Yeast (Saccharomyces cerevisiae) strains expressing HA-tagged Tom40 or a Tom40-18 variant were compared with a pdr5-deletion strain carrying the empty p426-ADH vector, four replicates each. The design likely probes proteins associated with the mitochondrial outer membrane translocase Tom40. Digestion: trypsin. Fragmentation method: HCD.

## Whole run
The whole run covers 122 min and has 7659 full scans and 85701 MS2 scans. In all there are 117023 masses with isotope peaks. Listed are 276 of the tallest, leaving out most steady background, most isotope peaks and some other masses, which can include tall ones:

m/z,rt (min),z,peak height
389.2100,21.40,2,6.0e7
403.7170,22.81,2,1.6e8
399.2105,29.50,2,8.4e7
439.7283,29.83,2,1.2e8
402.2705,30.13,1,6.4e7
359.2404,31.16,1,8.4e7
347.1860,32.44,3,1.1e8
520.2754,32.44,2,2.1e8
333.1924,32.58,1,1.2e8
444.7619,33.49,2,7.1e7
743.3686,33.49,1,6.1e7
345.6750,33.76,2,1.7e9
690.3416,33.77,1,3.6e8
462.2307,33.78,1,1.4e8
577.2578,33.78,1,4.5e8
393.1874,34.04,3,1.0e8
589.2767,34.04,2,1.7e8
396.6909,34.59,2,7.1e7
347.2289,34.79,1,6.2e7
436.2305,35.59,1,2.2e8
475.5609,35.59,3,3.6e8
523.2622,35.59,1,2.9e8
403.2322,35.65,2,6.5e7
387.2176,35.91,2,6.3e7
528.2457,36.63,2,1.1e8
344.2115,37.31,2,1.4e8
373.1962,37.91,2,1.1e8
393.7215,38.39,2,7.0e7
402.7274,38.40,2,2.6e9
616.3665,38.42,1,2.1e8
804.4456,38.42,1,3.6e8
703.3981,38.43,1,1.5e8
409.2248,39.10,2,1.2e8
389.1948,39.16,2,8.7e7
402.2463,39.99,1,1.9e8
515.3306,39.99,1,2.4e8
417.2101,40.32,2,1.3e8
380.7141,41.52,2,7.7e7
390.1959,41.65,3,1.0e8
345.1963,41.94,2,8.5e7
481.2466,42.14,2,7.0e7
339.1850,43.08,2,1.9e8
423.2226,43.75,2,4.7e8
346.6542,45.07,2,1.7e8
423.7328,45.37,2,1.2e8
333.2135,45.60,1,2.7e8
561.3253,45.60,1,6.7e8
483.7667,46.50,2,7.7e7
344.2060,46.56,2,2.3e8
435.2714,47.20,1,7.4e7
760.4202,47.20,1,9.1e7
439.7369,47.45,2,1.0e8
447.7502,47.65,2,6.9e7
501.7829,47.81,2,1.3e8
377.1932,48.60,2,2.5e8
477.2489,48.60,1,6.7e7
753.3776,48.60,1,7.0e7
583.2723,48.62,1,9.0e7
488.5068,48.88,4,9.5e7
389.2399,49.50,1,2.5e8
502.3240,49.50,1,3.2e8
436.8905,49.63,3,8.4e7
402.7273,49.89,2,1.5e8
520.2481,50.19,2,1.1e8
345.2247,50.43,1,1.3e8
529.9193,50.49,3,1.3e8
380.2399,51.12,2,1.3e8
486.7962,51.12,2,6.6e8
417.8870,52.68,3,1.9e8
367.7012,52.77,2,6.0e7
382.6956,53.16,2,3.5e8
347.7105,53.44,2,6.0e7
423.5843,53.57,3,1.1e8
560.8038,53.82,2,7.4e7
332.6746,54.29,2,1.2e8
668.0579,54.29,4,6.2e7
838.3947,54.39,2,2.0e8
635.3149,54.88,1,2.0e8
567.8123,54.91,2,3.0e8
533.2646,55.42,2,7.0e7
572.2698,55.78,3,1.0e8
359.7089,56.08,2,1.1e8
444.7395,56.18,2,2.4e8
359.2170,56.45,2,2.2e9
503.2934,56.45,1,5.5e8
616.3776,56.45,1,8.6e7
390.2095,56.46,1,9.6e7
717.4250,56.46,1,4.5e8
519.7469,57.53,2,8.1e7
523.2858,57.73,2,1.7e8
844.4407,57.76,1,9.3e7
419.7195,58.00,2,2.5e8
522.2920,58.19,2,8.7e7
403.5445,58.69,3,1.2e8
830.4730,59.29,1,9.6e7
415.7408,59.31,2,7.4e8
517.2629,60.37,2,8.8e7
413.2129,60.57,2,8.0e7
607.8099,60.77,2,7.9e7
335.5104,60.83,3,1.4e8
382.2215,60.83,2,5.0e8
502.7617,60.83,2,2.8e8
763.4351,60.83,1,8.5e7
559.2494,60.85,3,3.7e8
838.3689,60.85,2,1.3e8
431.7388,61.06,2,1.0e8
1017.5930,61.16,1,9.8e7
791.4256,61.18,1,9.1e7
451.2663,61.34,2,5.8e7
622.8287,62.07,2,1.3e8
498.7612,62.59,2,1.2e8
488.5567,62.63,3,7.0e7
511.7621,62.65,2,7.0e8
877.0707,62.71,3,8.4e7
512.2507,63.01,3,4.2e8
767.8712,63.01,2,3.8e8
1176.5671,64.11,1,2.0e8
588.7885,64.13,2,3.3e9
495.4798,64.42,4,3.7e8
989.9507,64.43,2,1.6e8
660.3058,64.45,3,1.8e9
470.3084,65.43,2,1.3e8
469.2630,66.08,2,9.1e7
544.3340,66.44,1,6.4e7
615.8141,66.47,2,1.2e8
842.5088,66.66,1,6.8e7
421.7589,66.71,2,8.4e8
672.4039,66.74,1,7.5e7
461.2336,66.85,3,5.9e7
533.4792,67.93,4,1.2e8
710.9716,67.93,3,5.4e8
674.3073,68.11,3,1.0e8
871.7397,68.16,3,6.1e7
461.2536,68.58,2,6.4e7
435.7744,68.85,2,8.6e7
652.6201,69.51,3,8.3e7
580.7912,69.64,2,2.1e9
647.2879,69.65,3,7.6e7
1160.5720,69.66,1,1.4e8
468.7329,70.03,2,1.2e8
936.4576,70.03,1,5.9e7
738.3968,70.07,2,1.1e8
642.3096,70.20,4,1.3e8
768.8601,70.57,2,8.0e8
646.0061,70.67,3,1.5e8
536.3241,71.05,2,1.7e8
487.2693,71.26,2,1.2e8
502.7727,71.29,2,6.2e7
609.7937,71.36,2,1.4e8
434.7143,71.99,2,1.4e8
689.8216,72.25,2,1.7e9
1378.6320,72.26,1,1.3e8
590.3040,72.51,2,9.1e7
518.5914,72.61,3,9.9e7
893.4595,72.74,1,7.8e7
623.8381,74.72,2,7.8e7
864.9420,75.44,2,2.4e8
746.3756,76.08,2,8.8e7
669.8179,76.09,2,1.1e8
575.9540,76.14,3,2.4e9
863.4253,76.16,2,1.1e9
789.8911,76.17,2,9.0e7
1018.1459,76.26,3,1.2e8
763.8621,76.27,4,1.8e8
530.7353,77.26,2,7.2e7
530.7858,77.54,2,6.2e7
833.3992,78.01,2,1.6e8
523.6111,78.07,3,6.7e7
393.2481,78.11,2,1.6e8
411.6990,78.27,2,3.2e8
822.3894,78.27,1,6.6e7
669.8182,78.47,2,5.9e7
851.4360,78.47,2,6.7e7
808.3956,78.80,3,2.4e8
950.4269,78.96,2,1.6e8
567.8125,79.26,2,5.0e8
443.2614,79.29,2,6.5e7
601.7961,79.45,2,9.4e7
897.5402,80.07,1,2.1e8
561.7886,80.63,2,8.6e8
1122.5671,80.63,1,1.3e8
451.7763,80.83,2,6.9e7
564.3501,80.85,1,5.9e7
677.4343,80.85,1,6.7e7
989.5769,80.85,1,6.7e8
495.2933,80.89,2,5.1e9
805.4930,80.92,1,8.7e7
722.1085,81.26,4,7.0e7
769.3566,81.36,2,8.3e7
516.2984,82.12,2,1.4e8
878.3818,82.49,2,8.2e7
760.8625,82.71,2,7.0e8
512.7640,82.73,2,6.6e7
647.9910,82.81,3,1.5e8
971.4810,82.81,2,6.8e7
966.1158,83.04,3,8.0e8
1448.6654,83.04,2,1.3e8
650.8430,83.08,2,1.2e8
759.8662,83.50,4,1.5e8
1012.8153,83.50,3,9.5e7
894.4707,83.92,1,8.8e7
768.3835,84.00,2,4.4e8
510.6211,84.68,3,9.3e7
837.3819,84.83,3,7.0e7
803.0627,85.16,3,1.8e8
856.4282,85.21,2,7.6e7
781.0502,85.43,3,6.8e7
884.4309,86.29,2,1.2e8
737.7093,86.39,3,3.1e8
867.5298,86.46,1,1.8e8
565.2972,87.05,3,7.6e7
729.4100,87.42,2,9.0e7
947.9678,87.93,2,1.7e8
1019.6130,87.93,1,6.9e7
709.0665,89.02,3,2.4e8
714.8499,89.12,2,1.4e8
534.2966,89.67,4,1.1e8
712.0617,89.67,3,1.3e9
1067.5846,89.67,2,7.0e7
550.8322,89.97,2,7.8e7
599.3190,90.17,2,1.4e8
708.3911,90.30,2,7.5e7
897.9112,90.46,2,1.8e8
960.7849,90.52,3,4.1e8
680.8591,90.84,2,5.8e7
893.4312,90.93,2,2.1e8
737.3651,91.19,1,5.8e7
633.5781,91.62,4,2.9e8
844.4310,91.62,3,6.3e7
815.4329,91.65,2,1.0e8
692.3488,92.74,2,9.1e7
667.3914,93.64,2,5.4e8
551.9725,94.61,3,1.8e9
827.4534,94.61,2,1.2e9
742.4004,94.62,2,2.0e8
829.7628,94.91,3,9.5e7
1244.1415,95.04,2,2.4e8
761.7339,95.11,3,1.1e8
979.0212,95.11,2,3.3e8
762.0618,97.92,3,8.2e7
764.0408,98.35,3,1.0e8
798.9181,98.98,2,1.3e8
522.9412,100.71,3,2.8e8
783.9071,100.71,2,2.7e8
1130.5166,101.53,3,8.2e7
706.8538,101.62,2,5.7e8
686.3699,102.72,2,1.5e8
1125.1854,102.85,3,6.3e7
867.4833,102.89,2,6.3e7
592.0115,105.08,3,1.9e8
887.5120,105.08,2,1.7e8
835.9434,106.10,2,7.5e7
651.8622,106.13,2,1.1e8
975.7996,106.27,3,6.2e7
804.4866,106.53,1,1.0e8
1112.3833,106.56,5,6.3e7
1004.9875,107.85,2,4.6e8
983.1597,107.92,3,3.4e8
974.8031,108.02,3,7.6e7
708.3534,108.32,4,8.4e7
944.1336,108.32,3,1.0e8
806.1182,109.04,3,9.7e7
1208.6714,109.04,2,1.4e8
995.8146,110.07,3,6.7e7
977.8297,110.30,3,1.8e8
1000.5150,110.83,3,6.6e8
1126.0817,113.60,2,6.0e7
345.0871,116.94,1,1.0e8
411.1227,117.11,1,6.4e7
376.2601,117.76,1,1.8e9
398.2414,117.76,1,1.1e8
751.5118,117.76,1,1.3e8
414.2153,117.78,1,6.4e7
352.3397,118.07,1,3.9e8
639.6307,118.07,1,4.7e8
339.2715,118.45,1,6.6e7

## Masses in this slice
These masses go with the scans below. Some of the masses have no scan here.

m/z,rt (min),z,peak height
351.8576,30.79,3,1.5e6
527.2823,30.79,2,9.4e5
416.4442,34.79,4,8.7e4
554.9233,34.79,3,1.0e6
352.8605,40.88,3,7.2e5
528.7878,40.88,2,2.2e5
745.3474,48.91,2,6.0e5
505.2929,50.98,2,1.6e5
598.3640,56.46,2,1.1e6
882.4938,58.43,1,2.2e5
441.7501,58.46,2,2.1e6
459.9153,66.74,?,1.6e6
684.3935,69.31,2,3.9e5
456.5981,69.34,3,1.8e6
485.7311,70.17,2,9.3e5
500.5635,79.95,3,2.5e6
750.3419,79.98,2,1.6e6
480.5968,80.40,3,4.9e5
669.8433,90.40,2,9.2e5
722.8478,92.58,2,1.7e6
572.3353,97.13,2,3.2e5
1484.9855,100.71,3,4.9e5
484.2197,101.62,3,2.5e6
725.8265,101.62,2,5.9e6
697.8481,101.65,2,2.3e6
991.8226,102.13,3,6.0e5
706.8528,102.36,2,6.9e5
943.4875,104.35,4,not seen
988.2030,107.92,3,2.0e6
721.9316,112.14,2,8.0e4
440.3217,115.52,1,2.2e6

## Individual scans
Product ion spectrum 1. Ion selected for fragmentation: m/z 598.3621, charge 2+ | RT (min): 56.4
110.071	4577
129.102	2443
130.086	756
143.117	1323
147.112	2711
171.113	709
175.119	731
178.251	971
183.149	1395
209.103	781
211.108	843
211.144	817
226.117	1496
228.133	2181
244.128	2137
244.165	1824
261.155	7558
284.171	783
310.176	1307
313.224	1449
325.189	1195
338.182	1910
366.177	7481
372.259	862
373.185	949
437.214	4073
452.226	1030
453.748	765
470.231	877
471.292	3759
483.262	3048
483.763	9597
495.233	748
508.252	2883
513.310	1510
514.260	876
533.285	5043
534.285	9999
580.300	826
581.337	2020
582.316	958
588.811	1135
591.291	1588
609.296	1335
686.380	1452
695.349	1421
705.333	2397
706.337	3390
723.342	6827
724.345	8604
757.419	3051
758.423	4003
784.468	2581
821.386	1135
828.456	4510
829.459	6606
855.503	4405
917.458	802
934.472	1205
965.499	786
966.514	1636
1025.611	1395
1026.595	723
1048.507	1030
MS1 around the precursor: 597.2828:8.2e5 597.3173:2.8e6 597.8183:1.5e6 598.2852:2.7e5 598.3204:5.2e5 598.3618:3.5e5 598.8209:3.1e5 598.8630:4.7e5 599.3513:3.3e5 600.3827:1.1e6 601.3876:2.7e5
Sequence: GLGIAGQQVKPK - strong, 90%
Ion assignments: 147.112 (y1), 244.165 (y2), 372.259 (y3), 784.468 (y7), 855.503 (y8), 1025.611 (y10), 513.310 (y10^2+), 171.113 (b2), 228.133 (b3), 129.102 (y1-H2O), 130.086 (y1-NH3), 143.117 (a2)

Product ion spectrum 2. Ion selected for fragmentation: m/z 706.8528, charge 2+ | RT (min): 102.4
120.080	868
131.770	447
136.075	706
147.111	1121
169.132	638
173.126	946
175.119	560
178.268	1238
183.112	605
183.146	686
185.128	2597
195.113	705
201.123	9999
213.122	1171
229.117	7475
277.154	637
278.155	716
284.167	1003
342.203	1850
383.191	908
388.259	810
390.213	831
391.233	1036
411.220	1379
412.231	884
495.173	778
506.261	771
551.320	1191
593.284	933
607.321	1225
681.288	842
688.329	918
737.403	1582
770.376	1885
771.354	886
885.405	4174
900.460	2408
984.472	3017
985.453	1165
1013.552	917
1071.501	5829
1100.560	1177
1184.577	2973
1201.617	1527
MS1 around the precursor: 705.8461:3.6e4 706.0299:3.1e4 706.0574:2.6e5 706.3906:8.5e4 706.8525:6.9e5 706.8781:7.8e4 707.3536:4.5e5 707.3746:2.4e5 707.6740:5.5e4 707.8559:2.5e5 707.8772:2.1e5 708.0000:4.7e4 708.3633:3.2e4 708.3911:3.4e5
Sequence: DILSVDYTDIMK - very strong, 99%
Ion assignments: 147.111 (y1), 278.155 (y2), 391.233 (y3), 506.261 (y4), 607.321 (y5), 770.376 (y6), 885.405 (y7), 984.472 (y8), 1071.501 (y9), 1184.577 (y10), 229.117 (b2), 342.203 (b3), 411.220 (b4-H2O), 201.123 (a2), 495.173 (int DYTD), 136.075 (immonium Y)

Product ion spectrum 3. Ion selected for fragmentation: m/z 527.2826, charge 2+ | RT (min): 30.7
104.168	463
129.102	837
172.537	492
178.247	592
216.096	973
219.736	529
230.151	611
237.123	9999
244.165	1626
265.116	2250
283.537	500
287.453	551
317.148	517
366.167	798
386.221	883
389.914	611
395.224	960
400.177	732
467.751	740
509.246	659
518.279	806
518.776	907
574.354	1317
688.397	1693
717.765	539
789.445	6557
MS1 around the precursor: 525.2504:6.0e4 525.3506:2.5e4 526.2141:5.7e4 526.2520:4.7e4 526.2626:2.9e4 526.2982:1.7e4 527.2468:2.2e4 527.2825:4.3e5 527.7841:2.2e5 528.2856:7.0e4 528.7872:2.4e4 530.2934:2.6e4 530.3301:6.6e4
Sequence: TYTNTTKPK - very strong, 99%
Ion assignments: 244.165 (y2), 574.354 (y5), 688.397 (y6), 789.445 (y7), 395.224 (y7^2+), 265.116 (b2), 366.167 (b3), 129.102 (y1-H2O), 386.221 (y7-H2O^2+), 467.751 (y8-H2O^2+), 237.123 (a2), 518.279 (parent-H2O^2+), 216.096 (int TN), 230.151 (int TK), 518.776 (parent-H2O^2+ isotope)

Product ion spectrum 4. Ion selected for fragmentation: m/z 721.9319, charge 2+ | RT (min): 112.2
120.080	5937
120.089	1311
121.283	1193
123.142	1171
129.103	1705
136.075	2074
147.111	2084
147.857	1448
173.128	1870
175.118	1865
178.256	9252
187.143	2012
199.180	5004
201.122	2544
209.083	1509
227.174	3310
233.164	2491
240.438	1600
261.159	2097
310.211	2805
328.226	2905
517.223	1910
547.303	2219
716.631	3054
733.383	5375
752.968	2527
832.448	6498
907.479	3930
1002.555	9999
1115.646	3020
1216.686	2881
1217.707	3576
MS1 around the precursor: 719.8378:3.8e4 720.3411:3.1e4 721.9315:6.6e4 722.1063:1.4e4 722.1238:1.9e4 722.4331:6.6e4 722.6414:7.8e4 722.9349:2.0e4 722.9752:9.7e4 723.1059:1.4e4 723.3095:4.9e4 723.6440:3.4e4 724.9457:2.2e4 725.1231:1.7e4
Sequence: LLTLGLVWQLMR - very strong, 99%
Ion assignments: 175.118 (y1), 547.303 (y4), 733.383 (y5), 832.448 (y6), 1002.555 (y8), 1115.646 (y9), 1216.686 (y10), 227.174 (b2), 328.226 (b3), 310.211 (b3-H2O), 199.180 (a2)

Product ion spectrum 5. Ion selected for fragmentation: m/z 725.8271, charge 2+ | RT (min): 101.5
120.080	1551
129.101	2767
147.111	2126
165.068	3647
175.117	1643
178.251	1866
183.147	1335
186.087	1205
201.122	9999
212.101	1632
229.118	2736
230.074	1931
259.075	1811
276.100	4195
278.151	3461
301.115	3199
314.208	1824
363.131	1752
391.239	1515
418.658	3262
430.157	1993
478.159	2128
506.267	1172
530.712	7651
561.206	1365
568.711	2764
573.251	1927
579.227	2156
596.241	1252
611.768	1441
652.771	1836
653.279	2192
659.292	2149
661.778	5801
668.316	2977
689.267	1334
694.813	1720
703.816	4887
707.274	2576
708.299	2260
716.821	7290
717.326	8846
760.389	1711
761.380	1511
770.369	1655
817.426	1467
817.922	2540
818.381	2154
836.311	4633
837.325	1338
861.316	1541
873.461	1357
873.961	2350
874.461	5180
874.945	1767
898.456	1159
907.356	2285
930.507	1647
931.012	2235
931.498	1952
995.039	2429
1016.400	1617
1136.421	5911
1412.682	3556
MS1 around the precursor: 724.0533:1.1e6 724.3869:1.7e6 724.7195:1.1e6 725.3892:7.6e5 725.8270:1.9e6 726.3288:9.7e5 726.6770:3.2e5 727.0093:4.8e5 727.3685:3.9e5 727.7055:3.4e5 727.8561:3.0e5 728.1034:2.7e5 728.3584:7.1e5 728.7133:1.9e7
Against scan 2, this peptide measures about 37.95 Da heavier. The peaks in common include that scan's b2, y1, y2, y3, y4 and y6.
Sequence: DILSVDYTDIMK plus a calcium ion in place of two protons (+37.947 Da), site not determined - moderate, 70%
Ion assignments: 147.111 (y1), 278.151 (y2), 391.239 (y3), 506.267 (y4), 770.369 (y6), 611.768 (y10^2+), 668.316 (y11^2+), 229.118 (b2), 129.101 (y1-H2O), 201.122 (a2), 314.208 (a3), 716.821 (parent-H2O^2+), 717.326 (parent-NH3^2+)

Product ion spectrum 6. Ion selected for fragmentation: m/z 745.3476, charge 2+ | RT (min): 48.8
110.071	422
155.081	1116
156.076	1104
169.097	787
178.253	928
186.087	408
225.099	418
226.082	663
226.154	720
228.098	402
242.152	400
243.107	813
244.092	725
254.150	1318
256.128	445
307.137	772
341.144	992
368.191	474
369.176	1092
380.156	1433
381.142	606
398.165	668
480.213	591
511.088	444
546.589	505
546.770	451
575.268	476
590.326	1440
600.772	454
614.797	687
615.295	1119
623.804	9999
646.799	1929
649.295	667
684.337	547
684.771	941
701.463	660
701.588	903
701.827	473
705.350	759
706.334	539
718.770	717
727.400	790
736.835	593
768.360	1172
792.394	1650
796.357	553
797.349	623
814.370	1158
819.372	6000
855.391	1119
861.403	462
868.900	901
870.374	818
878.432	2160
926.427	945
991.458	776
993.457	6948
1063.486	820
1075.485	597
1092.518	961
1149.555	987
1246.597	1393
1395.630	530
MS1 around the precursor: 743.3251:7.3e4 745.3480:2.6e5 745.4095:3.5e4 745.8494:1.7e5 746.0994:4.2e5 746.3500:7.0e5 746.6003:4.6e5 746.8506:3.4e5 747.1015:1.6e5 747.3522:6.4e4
Sequence: ENPGVNSSN(deam)SGAVTR - strong, 85% / ENPGVN(deam)SSNSGAVTR - very weak, 15%
Ion assignments (first sequence): 590.326 (y6), 705.350 (y7), 792.394 (y8), 993.457 (y10), 1092.518 (y11), 546.770 (y11^2+), 1149.555 (y12), 575.268 (y12^2+), 1246.597 (y13), 623.804 (y13^2+), 244.092 (b2), 341.144 (b3), 398.165 (b4), 861.403 (y9-H2O), 1075.485 (y11-NH3), 614.797 (y13-H2O^2+), 615.295 (y13-NH3^2+), 226.082 (b2-H2O), 380.156 (b4-H2O), 381.142 (b4-NH3), 480.213 (b5-NH3), 736.835 (parent-NH3^2+), 155.081 (int PG), 254.150 (int PGV), 368.191 (int NPGV)

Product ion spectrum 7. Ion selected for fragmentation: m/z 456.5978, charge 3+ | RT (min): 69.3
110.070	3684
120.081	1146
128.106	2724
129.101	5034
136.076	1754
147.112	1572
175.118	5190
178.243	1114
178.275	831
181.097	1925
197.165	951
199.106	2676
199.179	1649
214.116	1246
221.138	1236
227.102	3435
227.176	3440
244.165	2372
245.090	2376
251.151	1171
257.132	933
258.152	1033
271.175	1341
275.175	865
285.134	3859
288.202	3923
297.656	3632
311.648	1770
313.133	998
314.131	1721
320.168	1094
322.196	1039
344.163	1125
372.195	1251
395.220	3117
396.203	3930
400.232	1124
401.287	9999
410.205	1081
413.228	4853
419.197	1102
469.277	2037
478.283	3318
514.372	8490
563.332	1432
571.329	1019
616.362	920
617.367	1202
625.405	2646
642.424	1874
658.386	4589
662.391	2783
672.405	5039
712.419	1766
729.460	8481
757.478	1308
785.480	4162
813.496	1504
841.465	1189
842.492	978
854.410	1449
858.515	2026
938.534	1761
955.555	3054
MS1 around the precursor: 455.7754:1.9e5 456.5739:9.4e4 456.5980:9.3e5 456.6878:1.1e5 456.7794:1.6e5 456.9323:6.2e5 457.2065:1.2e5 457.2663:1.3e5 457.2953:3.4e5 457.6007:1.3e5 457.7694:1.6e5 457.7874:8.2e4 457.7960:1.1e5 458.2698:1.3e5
Sequence: KFHPESQLLLR - very strong, 99%
Ion assignments: 175.118 (y1), 288.202 (y2), 401.287 (y3), 514.372 (y4), 642.424 (y5), 729.460 (y6), 858.515 (y7), 955.555 (y8), 478.283 (y8^2+), 413.228 (b3), 320.168 (b5^2+), 854.410 (b7), 271.175 (y2-NH3), 625.405 (y5-NH3), 841.465 (y7-NH3), 938.534 (y8-NH3), 469.277 (y8-H2O^2+), 395.220 (b3-H2O), 396.203 (b3-NH3), 311.648 (b5-NH3^2+), 419.197 (b7-NH3^2+), 199.106 (int PE-CO), 199.179 (int LL-CO), 227.102 (int PE), 227.176 (int LL), 285.134 (int FH), 110.070 (immonium H), 120.081 (immonium F)

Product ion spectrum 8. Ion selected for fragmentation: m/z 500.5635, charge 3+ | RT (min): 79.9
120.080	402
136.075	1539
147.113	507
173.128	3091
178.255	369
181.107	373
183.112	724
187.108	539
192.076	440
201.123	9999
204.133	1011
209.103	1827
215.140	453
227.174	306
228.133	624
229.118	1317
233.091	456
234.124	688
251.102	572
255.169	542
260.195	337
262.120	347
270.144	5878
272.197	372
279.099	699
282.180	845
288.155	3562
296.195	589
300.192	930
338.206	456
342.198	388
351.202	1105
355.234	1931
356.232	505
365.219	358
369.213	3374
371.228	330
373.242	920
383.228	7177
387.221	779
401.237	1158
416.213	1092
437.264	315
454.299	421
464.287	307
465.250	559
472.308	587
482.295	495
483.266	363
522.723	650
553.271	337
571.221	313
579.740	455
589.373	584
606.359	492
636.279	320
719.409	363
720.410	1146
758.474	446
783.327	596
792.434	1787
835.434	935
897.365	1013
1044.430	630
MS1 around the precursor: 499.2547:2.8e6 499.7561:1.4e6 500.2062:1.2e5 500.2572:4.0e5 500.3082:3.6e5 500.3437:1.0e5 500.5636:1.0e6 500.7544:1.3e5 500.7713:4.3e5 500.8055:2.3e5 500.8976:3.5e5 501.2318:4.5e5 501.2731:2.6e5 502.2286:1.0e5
Sequence: DLLNFNDDHPDGK - very strong, 99%
Ion assignments: 147.113 (y1), 204.133 (y2), 416.213 (y4), 553.271 (y5), 783.327 (y7), 897.365 (y8), 1044.430 (y9), 522.723 (y9^2+), 579.740 (y10^2+), 636.279 (y11^2+), 229.118 (b2), 342.198 (b3), 187.108 (y2-NH3), 571.221 (y10-NH3^2+), 201.123 (a2), 120.080 (immonium F)

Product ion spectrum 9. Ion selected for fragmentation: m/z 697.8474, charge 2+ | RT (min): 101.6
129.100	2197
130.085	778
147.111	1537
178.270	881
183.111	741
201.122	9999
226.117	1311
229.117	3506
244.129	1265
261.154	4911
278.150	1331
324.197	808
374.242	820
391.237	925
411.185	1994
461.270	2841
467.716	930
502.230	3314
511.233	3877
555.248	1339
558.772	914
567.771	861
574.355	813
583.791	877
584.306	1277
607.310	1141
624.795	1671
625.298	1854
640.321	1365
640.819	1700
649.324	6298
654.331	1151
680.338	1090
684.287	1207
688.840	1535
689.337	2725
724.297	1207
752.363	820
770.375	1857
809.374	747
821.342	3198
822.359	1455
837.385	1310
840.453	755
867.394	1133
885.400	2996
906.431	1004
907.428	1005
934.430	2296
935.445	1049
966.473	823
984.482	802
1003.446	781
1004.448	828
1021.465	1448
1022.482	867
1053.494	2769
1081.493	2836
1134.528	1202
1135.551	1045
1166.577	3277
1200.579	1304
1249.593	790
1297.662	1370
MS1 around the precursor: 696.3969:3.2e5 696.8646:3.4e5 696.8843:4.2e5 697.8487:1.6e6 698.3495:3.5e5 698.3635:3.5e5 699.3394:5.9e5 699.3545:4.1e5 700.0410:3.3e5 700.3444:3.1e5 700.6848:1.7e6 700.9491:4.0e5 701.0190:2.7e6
Compared with scan 2, the neutral mass is about 18.01 Da lighter. Shared peaks include that scan's b2, y1, y2, y3, y5, y6, y7 and y8. Shifted by that mass: scan 2's y9 to 1053.494, y10 to 1166.577.
Sequence: DILS(-h2o)VDYTDIMK - strong, 85%
Ion assignments: 147.111 (y1), 278.150 (y2), 391.237 (y3), 607.310 (y5), 770.375 (y6), 885.400 (y7), 984.482 (y8), 1053.494 (y9), 1166.577 (y10), 583.791 (y10^2+), 640.321 (y11^2+), 229.117 (b2), 1004.448 (b9), 129.100 (y1-H2O), 130.085 (y1-NH3), 752.363 (y6-H2O), 867.394 (y7-H2O), 966.473 (y8-H2O), 324.197 (b3-H2O), 201.122 (a2), 688.840 (parent-H2O^2+), 689.337 (parent-NH3^2+), 640.819 (y11^2+ isotope)

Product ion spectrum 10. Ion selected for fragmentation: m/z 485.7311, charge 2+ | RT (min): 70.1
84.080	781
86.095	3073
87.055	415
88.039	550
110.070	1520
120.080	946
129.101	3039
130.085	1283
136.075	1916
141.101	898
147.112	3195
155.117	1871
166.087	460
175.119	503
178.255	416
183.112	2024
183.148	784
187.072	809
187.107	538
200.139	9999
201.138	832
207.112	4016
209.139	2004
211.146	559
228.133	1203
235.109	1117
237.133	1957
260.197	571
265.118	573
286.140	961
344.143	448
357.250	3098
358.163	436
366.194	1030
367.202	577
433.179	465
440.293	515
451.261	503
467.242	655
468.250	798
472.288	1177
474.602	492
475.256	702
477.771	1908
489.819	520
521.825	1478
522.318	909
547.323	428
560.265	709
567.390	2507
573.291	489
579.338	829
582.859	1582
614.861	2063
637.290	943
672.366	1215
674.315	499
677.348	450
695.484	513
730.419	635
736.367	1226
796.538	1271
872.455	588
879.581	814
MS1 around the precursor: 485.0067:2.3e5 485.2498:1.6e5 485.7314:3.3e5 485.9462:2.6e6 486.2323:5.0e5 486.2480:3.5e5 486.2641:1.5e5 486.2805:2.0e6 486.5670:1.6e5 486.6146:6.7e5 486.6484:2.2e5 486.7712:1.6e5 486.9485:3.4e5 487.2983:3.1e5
Sequence: SFVDDM(ox)LK - strong, 95%
Ion assignments: 147.112 (y1), 260.197 (y2), 637.290 (y5), 736.367 (y6), 235.109 (b2), 129.101 (y1-H2O), 130.085 (y1-NH3), 573.291 (y5-CH4SO), 207.112 (a2), 84.080 (immonium K-NH3), 86.095 (immonium L/I), 88.039 (immonium D), 120.080 (immonium F)
Probable second peptide in the scan: NIADVM(ox)TKPLPIK (3+), giving 228.133 (b2), 357.250 (y3), 567.390 (y5), 695.484 (y6), 796.538 (y7)

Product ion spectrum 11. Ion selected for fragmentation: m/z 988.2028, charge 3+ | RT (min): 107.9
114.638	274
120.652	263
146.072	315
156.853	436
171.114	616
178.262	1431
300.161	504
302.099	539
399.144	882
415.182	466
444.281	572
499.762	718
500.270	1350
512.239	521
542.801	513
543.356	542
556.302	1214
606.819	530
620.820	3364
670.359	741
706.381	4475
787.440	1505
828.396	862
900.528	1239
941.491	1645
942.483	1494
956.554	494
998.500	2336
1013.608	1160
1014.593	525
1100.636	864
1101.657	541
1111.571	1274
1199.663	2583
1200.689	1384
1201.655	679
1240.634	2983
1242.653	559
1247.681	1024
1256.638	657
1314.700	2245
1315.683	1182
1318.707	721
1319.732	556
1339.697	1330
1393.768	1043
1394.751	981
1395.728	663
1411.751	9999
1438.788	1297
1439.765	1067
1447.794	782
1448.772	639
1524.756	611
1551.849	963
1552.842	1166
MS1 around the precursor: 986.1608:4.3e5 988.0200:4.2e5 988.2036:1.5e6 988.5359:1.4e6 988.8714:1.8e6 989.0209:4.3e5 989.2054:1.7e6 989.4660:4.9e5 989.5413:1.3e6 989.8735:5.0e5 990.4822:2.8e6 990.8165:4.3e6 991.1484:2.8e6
Sequence: YGSLHGNVLGLEVVLPN(deam)GEIISNINALR - very strong, 98%
Ion assignments: 787.440 (y7), 900.528 (y8), 1013.608 (y9), 1199.663 (y11), 1314.700 (y12), 1411.751 (y13), 706.381 (y13^2+), 828.396 (b8), 941.491 (b9), 998.500 (b10), 499.762 (b10^2+), 1111.571 (b11), 556.302 (b11^2+), 1240.634 (b12), 620.820 (b12^2+), 1339.697 (b13), 670.359 (b13^2+), 1438.788 (b14), 1551.849 (b15), 1394.751 (b27^2+), 1393.768 (y13-H2O), 1319.732 (y25-NH3^2+), 171.114 (int LG), 302.099 (int N(deam)GE), 415.182 (int N(deam)GEI), 512.239 (int PN(deam)GEI), 1552.842 (b15 isotope)

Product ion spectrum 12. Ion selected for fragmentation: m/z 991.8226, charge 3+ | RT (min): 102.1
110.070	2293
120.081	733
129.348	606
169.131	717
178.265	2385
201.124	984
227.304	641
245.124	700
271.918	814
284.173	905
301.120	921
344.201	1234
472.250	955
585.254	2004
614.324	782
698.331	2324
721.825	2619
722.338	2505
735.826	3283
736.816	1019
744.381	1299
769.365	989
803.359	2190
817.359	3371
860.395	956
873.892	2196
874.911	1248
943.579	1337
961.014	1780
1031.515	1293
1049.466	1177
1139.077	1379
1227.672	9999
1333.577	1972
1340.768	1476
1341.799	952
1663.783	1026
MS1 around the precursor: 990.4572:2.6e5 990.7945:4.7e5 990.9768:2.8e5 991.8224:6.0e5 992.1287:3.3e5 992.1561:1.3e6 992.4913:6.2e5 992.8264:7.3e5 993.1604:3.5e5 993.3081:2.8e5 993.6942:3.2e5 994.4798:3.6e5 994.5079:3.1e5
Sequence: GQDFHIAGESYAGHYIPVFASEILSHK - strong, 90%
Ion assignments: 284.173 (y2), 1227.672 (y11), 1340.768 (y12), 301.120 (b3), 698.331 (b6), 769.365 (b7), 1333.577 (b13), 735.826 (b14^2+), 817.359 (b15^2+), 873.892 (b16^2+), 201.124 (int LS), 110.070 (immonium H), 120.081 (immonium F)

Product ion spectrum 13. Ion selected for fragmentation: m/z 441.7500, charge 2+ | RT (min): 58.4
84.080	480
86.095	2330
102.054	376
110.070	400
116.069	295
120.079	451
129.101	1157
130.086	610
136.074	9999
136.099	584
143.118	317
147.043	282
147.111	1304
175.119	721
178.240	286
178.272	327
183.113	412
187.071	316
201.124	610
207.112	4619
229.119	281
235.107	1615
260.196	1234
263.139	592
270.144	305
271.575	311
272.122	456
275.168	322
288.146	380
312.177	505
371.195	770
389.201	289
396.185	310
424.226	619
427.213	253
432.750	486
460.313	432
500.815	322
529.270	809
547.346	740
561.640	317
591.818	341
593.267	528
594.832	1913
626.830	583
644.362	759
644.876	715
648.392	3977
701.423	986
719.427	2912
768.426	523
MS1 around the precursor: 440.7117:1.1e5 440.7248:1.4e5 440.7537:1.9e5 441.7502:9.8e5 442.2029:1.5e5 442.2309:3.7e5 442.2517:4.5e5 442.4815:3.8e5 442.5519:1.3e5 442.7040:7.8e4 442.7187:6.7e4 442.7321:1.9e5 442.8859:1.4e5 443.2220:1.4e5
Sequence: YATSTVLK - very strong, 99%
Ion assignments: 147.111 (y1), 260.196 (y2), 460.313 (y4), 547.346 (y5), 648.392 (y6), 719.427 (y7), 235.107 (b2), 129.101 (y1-H2O), 130.086 (y1-NH3), 701.423 (y7-H2O), 207.112 (a2), 432.750 (parent-H2O^2+), 183.113 (int TV-H2O), 201.124 (int TV), 389.201 (int TSTV), 84.080 (immonium K-NH3), 86.095 (immonium L/I), 136.074 (immonium Y)

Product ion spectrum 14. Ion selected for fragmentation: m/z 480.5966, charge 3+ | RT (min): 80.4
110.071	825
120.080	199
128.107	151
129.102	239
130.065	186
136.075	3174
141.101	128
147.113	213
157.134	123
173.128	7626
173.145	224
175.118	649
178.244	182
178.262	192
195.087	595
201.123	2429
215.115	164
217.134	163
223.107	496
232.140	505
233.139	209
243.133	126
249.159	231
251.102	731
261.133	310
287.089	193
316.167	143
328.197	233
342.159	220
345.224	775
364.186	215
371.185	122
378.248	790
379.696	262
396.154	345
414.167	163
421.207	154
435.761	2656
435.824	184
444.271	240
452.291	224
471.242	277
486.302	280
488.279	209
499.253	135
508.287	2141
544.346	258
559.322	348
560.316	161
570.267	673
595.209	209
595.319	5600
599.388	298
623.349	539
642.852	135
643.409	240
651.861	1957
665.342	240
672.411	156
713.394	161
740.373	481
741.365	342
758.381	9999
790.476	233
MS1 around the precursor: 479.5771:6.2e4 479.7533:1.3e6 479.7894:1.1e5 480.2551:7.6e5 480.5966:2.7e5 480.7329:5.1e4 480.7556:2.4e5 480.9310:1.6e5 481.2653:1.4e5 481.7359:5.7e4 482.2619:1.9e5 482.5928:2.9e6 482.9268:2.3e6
Sequence: HGFLDDRLPLTR - very strong, 99%
Ion assignments: 175.118 (y1), 486.302 (y4), 599.388 (y5), 378.248 (y6^2+), 435.761 (y7^2+), 623.349 (y10^2+), 651.861 (y11^2+), 195.087 (b2), 342.159 (b3), 570.267 (b5), 642.852 (y11-H2O^2+), 110.071 (immonium H), 120.080 (immonium F)

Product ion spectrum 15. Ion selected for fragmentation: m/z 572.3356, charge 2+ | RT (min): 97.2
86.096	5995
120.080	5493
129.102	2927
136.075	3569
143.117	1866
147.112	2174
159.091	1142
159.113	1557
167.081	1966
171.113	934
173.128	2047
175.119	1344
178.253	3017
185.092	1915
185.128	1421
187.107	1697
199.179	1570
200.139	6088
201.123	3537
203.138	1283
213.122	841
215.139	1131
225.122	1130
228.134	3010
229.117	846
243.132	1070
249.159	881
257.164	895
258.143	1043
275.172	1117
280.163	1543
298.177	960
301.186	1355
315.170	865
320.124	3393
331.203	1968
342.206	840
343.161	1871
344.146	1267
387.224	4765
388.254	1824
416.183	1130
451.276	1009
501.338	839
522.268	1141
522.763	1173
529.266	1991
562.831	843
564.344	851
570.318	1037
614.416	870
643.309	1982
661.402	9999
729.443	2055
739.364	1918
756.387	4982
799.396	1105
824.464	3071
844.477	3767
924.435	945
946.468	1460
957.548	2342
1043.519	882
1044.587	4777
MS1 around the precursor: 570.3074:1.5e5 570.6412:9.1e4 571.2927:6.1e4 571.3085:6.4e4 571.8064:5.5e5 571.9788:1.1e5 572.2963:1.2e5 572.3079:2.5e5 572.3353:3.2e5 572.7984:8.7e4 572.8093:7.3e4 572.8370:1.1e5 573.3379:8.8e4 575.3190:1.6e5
Sequence: VSLDDLILQK - very strong, 99%
Ion assignments: 147.112 (y1), 275.172 (y2), 388.254 (y3), 501.338 (y4), 614.416 (y5), 729.443 (y6), 844.477 (y7), 957.548 (y8), 1044.587 (y9), 187.107 (b2), 129.102 (y1-H2O), 258.143 (y2-NH3), 159.113 (a2), 344.146 (int LDD), 86.096 (immonium L/I)

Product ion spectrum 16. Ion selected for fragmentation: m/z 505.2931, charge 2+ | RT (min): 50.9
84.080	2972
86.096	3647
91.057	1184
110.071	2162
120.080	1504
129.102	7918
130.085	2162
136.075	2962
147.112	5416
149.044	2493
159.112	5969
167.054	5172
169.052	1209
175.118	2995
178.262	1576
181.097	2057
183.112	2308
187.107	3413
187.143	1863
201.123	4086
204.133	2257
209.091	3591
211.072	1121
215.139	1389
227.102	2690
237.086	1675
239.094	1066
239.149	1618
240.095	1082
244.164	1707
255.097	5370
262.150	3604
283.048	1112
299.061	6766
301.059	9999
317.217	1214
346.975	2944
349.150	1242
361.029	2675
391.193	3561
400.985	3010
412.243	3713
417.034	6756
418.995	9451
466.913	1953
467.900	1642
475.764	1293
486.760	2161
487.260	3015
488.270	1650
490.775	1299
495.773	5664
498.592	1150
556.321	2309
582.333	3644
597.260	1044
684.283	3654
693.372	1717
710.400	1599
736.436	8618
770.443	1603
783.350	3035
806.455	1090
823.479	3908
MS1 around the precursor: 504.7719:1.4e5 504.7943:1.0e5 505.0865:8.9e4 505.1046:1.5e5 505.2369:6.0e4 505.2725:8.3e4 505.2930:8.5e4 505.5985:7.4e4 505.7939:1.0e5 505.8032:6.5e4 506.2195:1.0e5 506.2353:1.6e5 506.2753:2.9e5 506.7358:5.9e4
Sequence: SVLQHQIGK - very strong, 99%
Ion assignments: 147.112 (y1), 204.133 (y2), 317.217 (y3), 582.333 (y5), 710.400 (y6), 823.479 (y7), 412.243 (y7^2+), 187.107 (b2), 693.372 (b6), 806.455 (b7), 129.102 (y1-H2O), 130.085 (y1-NH3), 159.112 (a2), 84.080 (immonium K-NH3), 86.096 (immonium L/I), 110.071 (immonium H)

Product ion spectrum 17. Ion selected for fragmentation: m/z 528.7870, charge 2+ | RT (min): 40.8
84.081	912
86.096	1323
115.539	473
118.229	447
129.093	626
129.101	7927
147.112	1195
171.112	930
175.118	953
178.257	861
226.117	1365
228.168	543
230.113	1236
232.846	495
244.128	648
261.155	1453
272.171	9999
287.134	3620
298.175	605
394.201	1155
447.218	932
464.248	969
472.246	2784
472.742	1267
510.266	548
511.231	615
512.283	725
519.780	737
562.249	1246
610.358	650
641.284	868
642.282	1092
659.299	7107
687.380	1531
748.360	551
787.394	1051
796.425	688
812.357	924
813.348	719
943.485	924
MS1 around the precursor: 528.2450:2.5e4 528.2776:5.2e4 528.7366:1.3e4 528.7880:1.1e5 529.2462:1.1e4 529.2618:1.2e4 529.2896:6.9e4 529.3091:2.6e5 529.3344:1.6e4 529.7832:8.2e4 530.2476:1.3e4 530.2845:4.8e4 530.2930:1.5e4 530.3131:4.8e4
Sequence: IGVKPN(deam)GENK - very strong, 99%
Ion assignments: 147.112 (y1), 261.155 (y2), 447.218 (y4), 562.249 (y5), 659.299 (y6), 787.394 (y7), 394.201 (y7^2+), 943.485 (y9), 472.246 (y9^2+), 171.112 (b2), 610.358 (b6), 796.425 (b8), 129.101 (y1-H2O), 244.128 (y2-NH3), 641.284 (y6-H2O), 642.282 (y6-NH3), 519.780 (parent-H2O^2+), 84.081 (immonium K-NH3), 86.096 (immonium L/I)

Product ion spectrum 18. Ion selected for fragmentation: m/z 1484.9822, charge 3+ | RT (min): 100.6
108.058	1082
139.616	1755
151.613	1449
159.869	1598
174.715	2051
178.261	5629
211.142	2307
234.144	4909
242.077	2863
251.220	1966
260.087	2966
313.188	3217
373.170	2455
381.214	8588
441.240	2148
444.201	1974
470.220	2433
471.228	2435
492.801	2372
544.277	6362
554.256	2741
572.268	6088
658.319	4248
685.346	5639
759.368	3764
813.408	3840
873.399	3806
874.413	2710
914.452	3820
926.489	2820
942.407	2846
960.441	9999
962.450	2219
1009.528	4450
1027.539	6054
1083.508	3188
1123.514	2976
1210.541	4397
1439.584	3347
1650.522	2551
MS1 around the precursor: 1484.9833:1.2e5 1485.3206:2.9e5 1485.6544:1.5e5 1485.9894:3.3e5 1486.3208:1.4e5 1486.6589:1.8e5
Sequence: GSDLQAIQLTPISGDYSTYVM(ox)ADNNNNDNDSYSNTNYFSK - strong, 90%
Ion assignments: 234.144 (y2), 381.214 (y3), 544.277 (y4), 658.319 (y5), 759.368 (y6), 873.399 (y7), 960.441 (y8), 1123.514 (y9), 1210.541 (y10), 1439.584 (y12), 260.087 (b3), 373.170 (b4), 572.268 (b6), 685.346 (b7), 813.408 (b8), 926.489 (b9), 1027.539 (b10), 242.077 (b3-H2O), 554.256 (b6-H2O), 1009.528 (b10-H2O), 211.142 (int PI), 313.188 (int LQA), 470.220 (int PISGD)

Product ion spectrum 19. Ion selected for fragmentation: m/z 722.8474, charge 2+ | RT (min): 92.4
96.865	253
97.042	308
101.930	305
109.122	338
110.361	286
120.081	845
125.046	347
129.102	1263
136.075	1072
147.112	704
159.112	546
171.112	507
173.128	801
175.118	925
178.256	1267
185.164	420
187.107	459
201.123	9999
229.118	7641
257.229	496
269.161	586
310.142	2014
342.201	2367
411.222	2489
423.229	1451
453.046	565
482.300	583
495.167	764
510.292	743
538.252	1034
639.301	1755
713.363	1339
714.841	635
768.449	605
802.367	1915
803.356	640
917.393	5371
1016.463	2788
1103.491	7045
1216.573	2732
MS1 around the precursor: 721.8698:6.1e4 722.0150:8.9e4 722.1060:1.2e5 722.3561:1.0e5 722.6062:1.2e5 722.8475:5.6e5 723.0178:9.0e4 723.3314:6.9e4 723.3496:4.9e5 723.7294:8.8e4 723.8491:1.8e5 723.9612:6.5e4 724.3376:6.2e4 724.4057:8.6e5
Relative to scan 2, the neutral mass is about 31.99 Da heavier. Recurring here: that scan's b2, b3 and y1. Moved by the same mass: scan 2's y2 to 310.142, y3 to 423.229, y4 to 538.252, y5 to 639.301, y6 to 802.367.
Sequence: DILSVDYTDIM(diox)K - strong, 90%
Ion assignments: 147.112 (y1), 310.142 (y2), 423.229 (y3), 538.252 (y4), 639.301 (y5), 802.367 (y6), 917.393 (y7), 1016.463 (y8), 1103.491 (y9), 1216.573 (y10), 229.118 (b2), 342.201 (b3), 129.102 (y1-H2O), 411.222 (b4-H2O), 510.292 (b5-H2O), 201.123 (a2), 159.112 (int SV-CO), 187.107 (int SV), 136.075 (immonium Y)

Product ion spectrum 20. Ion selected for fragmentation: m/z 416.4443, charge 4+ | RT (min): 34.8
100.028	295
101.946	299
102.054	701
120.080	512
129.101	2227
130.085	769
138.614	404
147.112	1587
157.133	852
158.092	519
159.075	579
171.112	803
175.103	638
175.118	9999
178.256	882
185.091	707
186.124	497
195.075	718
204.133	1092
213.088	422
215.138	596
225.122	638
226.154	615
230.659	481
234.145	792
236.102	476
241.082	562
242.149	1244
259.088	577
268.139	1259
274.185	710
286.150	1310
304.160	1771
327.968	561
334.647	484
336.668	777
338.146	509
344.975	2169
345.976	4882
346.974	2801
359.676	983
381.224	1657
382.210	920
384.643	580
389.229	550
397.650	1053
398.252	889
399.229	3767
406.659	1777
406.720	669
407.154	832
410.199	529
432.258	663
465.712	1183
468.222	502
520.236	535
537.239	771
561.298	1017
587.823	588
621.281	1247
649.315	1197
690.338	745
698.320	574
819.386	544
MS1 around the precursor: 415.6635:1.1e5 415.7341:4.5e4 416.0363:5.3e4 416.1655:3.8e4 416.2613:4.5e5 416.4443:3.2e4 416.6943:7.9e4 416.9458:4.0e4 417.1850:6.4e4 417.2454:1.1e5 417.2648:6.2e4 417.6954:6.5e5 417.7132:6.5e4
Sequence: QRAEETEEEEKER - very strong, 99%
Ion assignments: 175.118 (y1), 304.160 (y2), 432.258 (y3), 561.298 (y4), 690.338 (y5), 819.386 (y6), 410.199 (y6^2+), 158.092 (y1-NH3), 286.150 (y2-H2O), 336.668 (y5-H2O^2+), 465.712 (y7-H2O^2+), 268.139 (b2-NH3), 468.222 (b4-NH3), 698.320 (b6-NH3), 102.054 (immonium E)

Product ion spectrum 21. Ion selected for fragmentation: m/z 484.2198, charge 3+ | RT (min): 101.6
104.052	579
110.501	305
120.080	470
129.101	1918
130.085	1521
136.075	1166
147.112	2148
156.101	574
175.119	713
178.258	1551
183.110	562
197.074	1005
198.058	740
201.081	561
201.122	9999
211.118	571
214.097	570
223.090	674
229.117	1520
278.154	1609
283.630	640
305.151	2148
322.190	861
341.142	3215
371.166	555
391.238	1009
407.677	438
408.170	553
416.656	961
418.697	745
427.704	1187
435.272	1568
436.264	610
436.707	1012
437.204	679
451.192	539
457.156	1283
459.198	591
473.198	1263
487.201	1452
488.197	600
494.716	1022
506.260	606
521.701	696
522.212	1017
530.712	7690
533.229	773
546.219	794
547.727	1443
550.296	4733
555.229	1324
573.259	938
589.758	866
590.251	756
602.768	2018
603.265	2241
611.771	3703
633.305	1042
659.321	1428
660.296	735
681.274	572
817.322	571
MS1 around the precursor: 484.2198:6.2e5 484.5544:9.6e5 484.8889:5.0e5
Against scan 2, this peptide measures about 37.95 Da heavier. Shared peaks include scan 2's b2, y1, y2, y3 and y4.
Sequence: DILSVDYTDIMK and a calcium ion in place of two protons (+37.947 Da), position not fixed by the fragments - strong, 90%
Ion assignments: 147.112 (y1), 278.154 (y2), 391.238 (y3), 506.260 (y4), 555.229 (y9^2+), 611.771 (y10^2+), 229.117 (b2), 681.274 (b6), 129.101 (y1-H2O), 130.085 (y1-NH3), 546.219 (y9-H2O^2+), 602.768 (y10-H2O^2+), 603.265 (y10-NH3^2+), 201.122 (a2), 104.052 (immonium M), 136.075 (immonium Y)

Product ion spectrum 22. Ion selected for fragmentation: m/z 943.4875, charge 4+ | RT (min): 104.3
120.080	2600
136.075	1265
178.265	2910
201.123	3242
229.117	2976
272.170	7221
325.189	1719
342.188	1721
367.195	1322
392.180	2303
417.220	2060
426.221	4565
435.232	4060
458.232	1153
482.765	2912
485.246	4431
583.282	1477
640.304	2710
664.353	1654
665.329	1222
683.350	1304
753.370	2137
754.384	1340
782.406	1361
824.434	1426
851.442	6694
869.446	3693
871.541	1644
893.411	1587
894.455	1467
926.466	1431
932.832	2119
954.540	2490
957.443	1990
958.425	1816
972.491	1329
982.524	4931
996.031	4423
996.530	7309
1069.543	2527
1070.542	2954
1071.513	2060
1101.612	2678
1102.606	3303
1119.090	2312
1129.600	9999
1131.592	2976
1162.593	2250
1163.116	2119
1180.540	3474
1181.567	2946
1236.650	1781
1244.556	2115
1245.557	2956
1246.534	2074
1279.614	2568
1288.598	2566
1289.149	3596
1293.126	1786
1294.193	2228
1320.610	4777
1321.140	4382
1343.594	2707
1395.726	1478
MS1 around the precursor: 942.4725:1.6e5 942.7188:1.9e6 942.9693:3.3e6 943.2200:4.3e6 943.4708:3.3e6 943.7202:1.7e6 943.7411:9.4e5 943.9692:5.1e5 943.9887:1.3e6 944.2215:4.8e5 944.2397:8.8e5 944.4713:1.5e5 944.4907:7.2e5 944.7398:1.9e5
Sequence: unassigned

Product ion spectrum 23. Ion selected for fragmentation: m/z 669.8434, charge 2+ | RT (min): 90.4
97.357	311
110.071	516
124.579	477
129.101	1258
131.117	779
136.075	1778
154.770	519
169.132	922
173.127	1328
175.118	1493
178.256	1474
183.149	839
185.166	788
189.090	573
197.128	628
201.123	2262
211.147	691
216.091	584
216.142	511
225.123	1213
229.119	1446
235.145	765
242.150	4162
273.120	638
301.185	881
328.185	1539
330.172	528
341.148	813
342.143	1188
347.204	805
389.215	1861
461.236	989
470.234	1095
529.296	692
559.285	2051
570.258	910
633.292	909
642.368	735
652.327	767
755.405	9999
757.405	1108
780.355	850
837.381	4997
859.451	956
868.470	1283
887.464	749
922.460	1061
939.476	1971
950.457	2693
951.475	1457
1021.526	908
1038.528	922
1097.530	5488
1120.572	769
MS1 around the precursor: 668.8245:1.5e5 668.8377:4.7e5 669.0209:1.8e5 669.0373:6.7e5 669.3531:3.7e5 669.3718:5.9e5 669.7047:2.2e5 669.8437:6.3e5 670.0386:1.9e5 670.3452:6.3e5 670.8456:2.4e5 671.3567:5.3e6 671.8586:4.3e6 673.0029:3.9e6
Sequence: LQFIGFTQNDR - very strong, 99%
Ion assignments: 175.118 (y1), 633.292 (y5), 780.355 (y6), 837.381 (y7), 950.457 (y8), 1097.530 (y9), 242.150 (b2), 389.215 (b3), 273.120 (y2-NH3), 225.123 (b2-NH3)

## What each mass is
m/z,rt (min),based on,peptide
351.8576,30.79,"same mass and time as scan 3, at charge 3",TYTNTTKPK
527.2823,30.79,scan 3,TYTNTTKPK
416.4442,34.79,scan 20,QRAEETEEEEKER
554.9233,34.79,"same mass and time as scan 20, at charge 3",QRAEETEEEEKER
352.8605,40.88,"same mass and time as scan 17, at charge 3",IGVKPN(deam)GENK
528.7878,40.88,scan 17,IGVKPN(deam)GENK
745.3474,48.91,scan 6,ENPGVNSSN(deam)SGAVTR (site uncertain)
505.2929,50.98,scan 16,SVLQHQIGK
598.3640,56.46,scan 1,GLGIAGQQVKPK
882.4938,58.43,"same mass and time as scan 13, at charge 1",YATSTVLK
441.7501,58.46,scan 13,YATSTVLK
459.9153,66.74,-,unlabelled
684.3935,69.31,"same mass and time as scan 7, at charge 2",KFHPESQLLLR
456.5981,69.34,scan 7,KFHPESQLLLR
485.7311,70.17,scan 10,SFVDDM(ox)LK
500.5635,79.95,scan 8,DLLNFNDDHPDGK
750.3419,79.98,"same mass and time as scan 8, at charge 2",DLLNFNDDHPDGK
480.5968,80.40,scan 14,HGFLDDRLPLTR
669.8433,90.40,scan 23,LQFIGFTQNDR
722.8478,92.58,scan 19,DILSVDYTDIM(diox)K
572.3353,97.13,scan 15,VSLDDLILQK
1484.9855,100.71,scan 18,GSDLQAIQLTPISGDYSTYVM(ox)ADNNNNDNDSYSNTNYFSK
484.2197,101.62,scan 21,"DILSVDYTDIMK, carrying a calcium ion in place of two protons (+37.947 Da) at an undetermined site"
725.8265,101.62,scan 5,DILSVDYTDIMK with a calcium ion in place of two protons (+37.947 Da) (unlocalised) (uncertain)
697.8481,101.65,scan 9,DILS(-h2o)VDYTDIMK
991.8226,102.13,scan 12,GQDFHIAGESYAGHYIPVFASEILSHK
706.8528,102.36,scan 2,DILSVDYTDIMK
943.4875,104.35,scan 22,unlabelled
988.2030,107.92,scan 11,YGSLHGNVLGLEVVLPN(deam)GEIISNINALR
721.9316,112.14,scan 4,LLTLGLVWQLMR
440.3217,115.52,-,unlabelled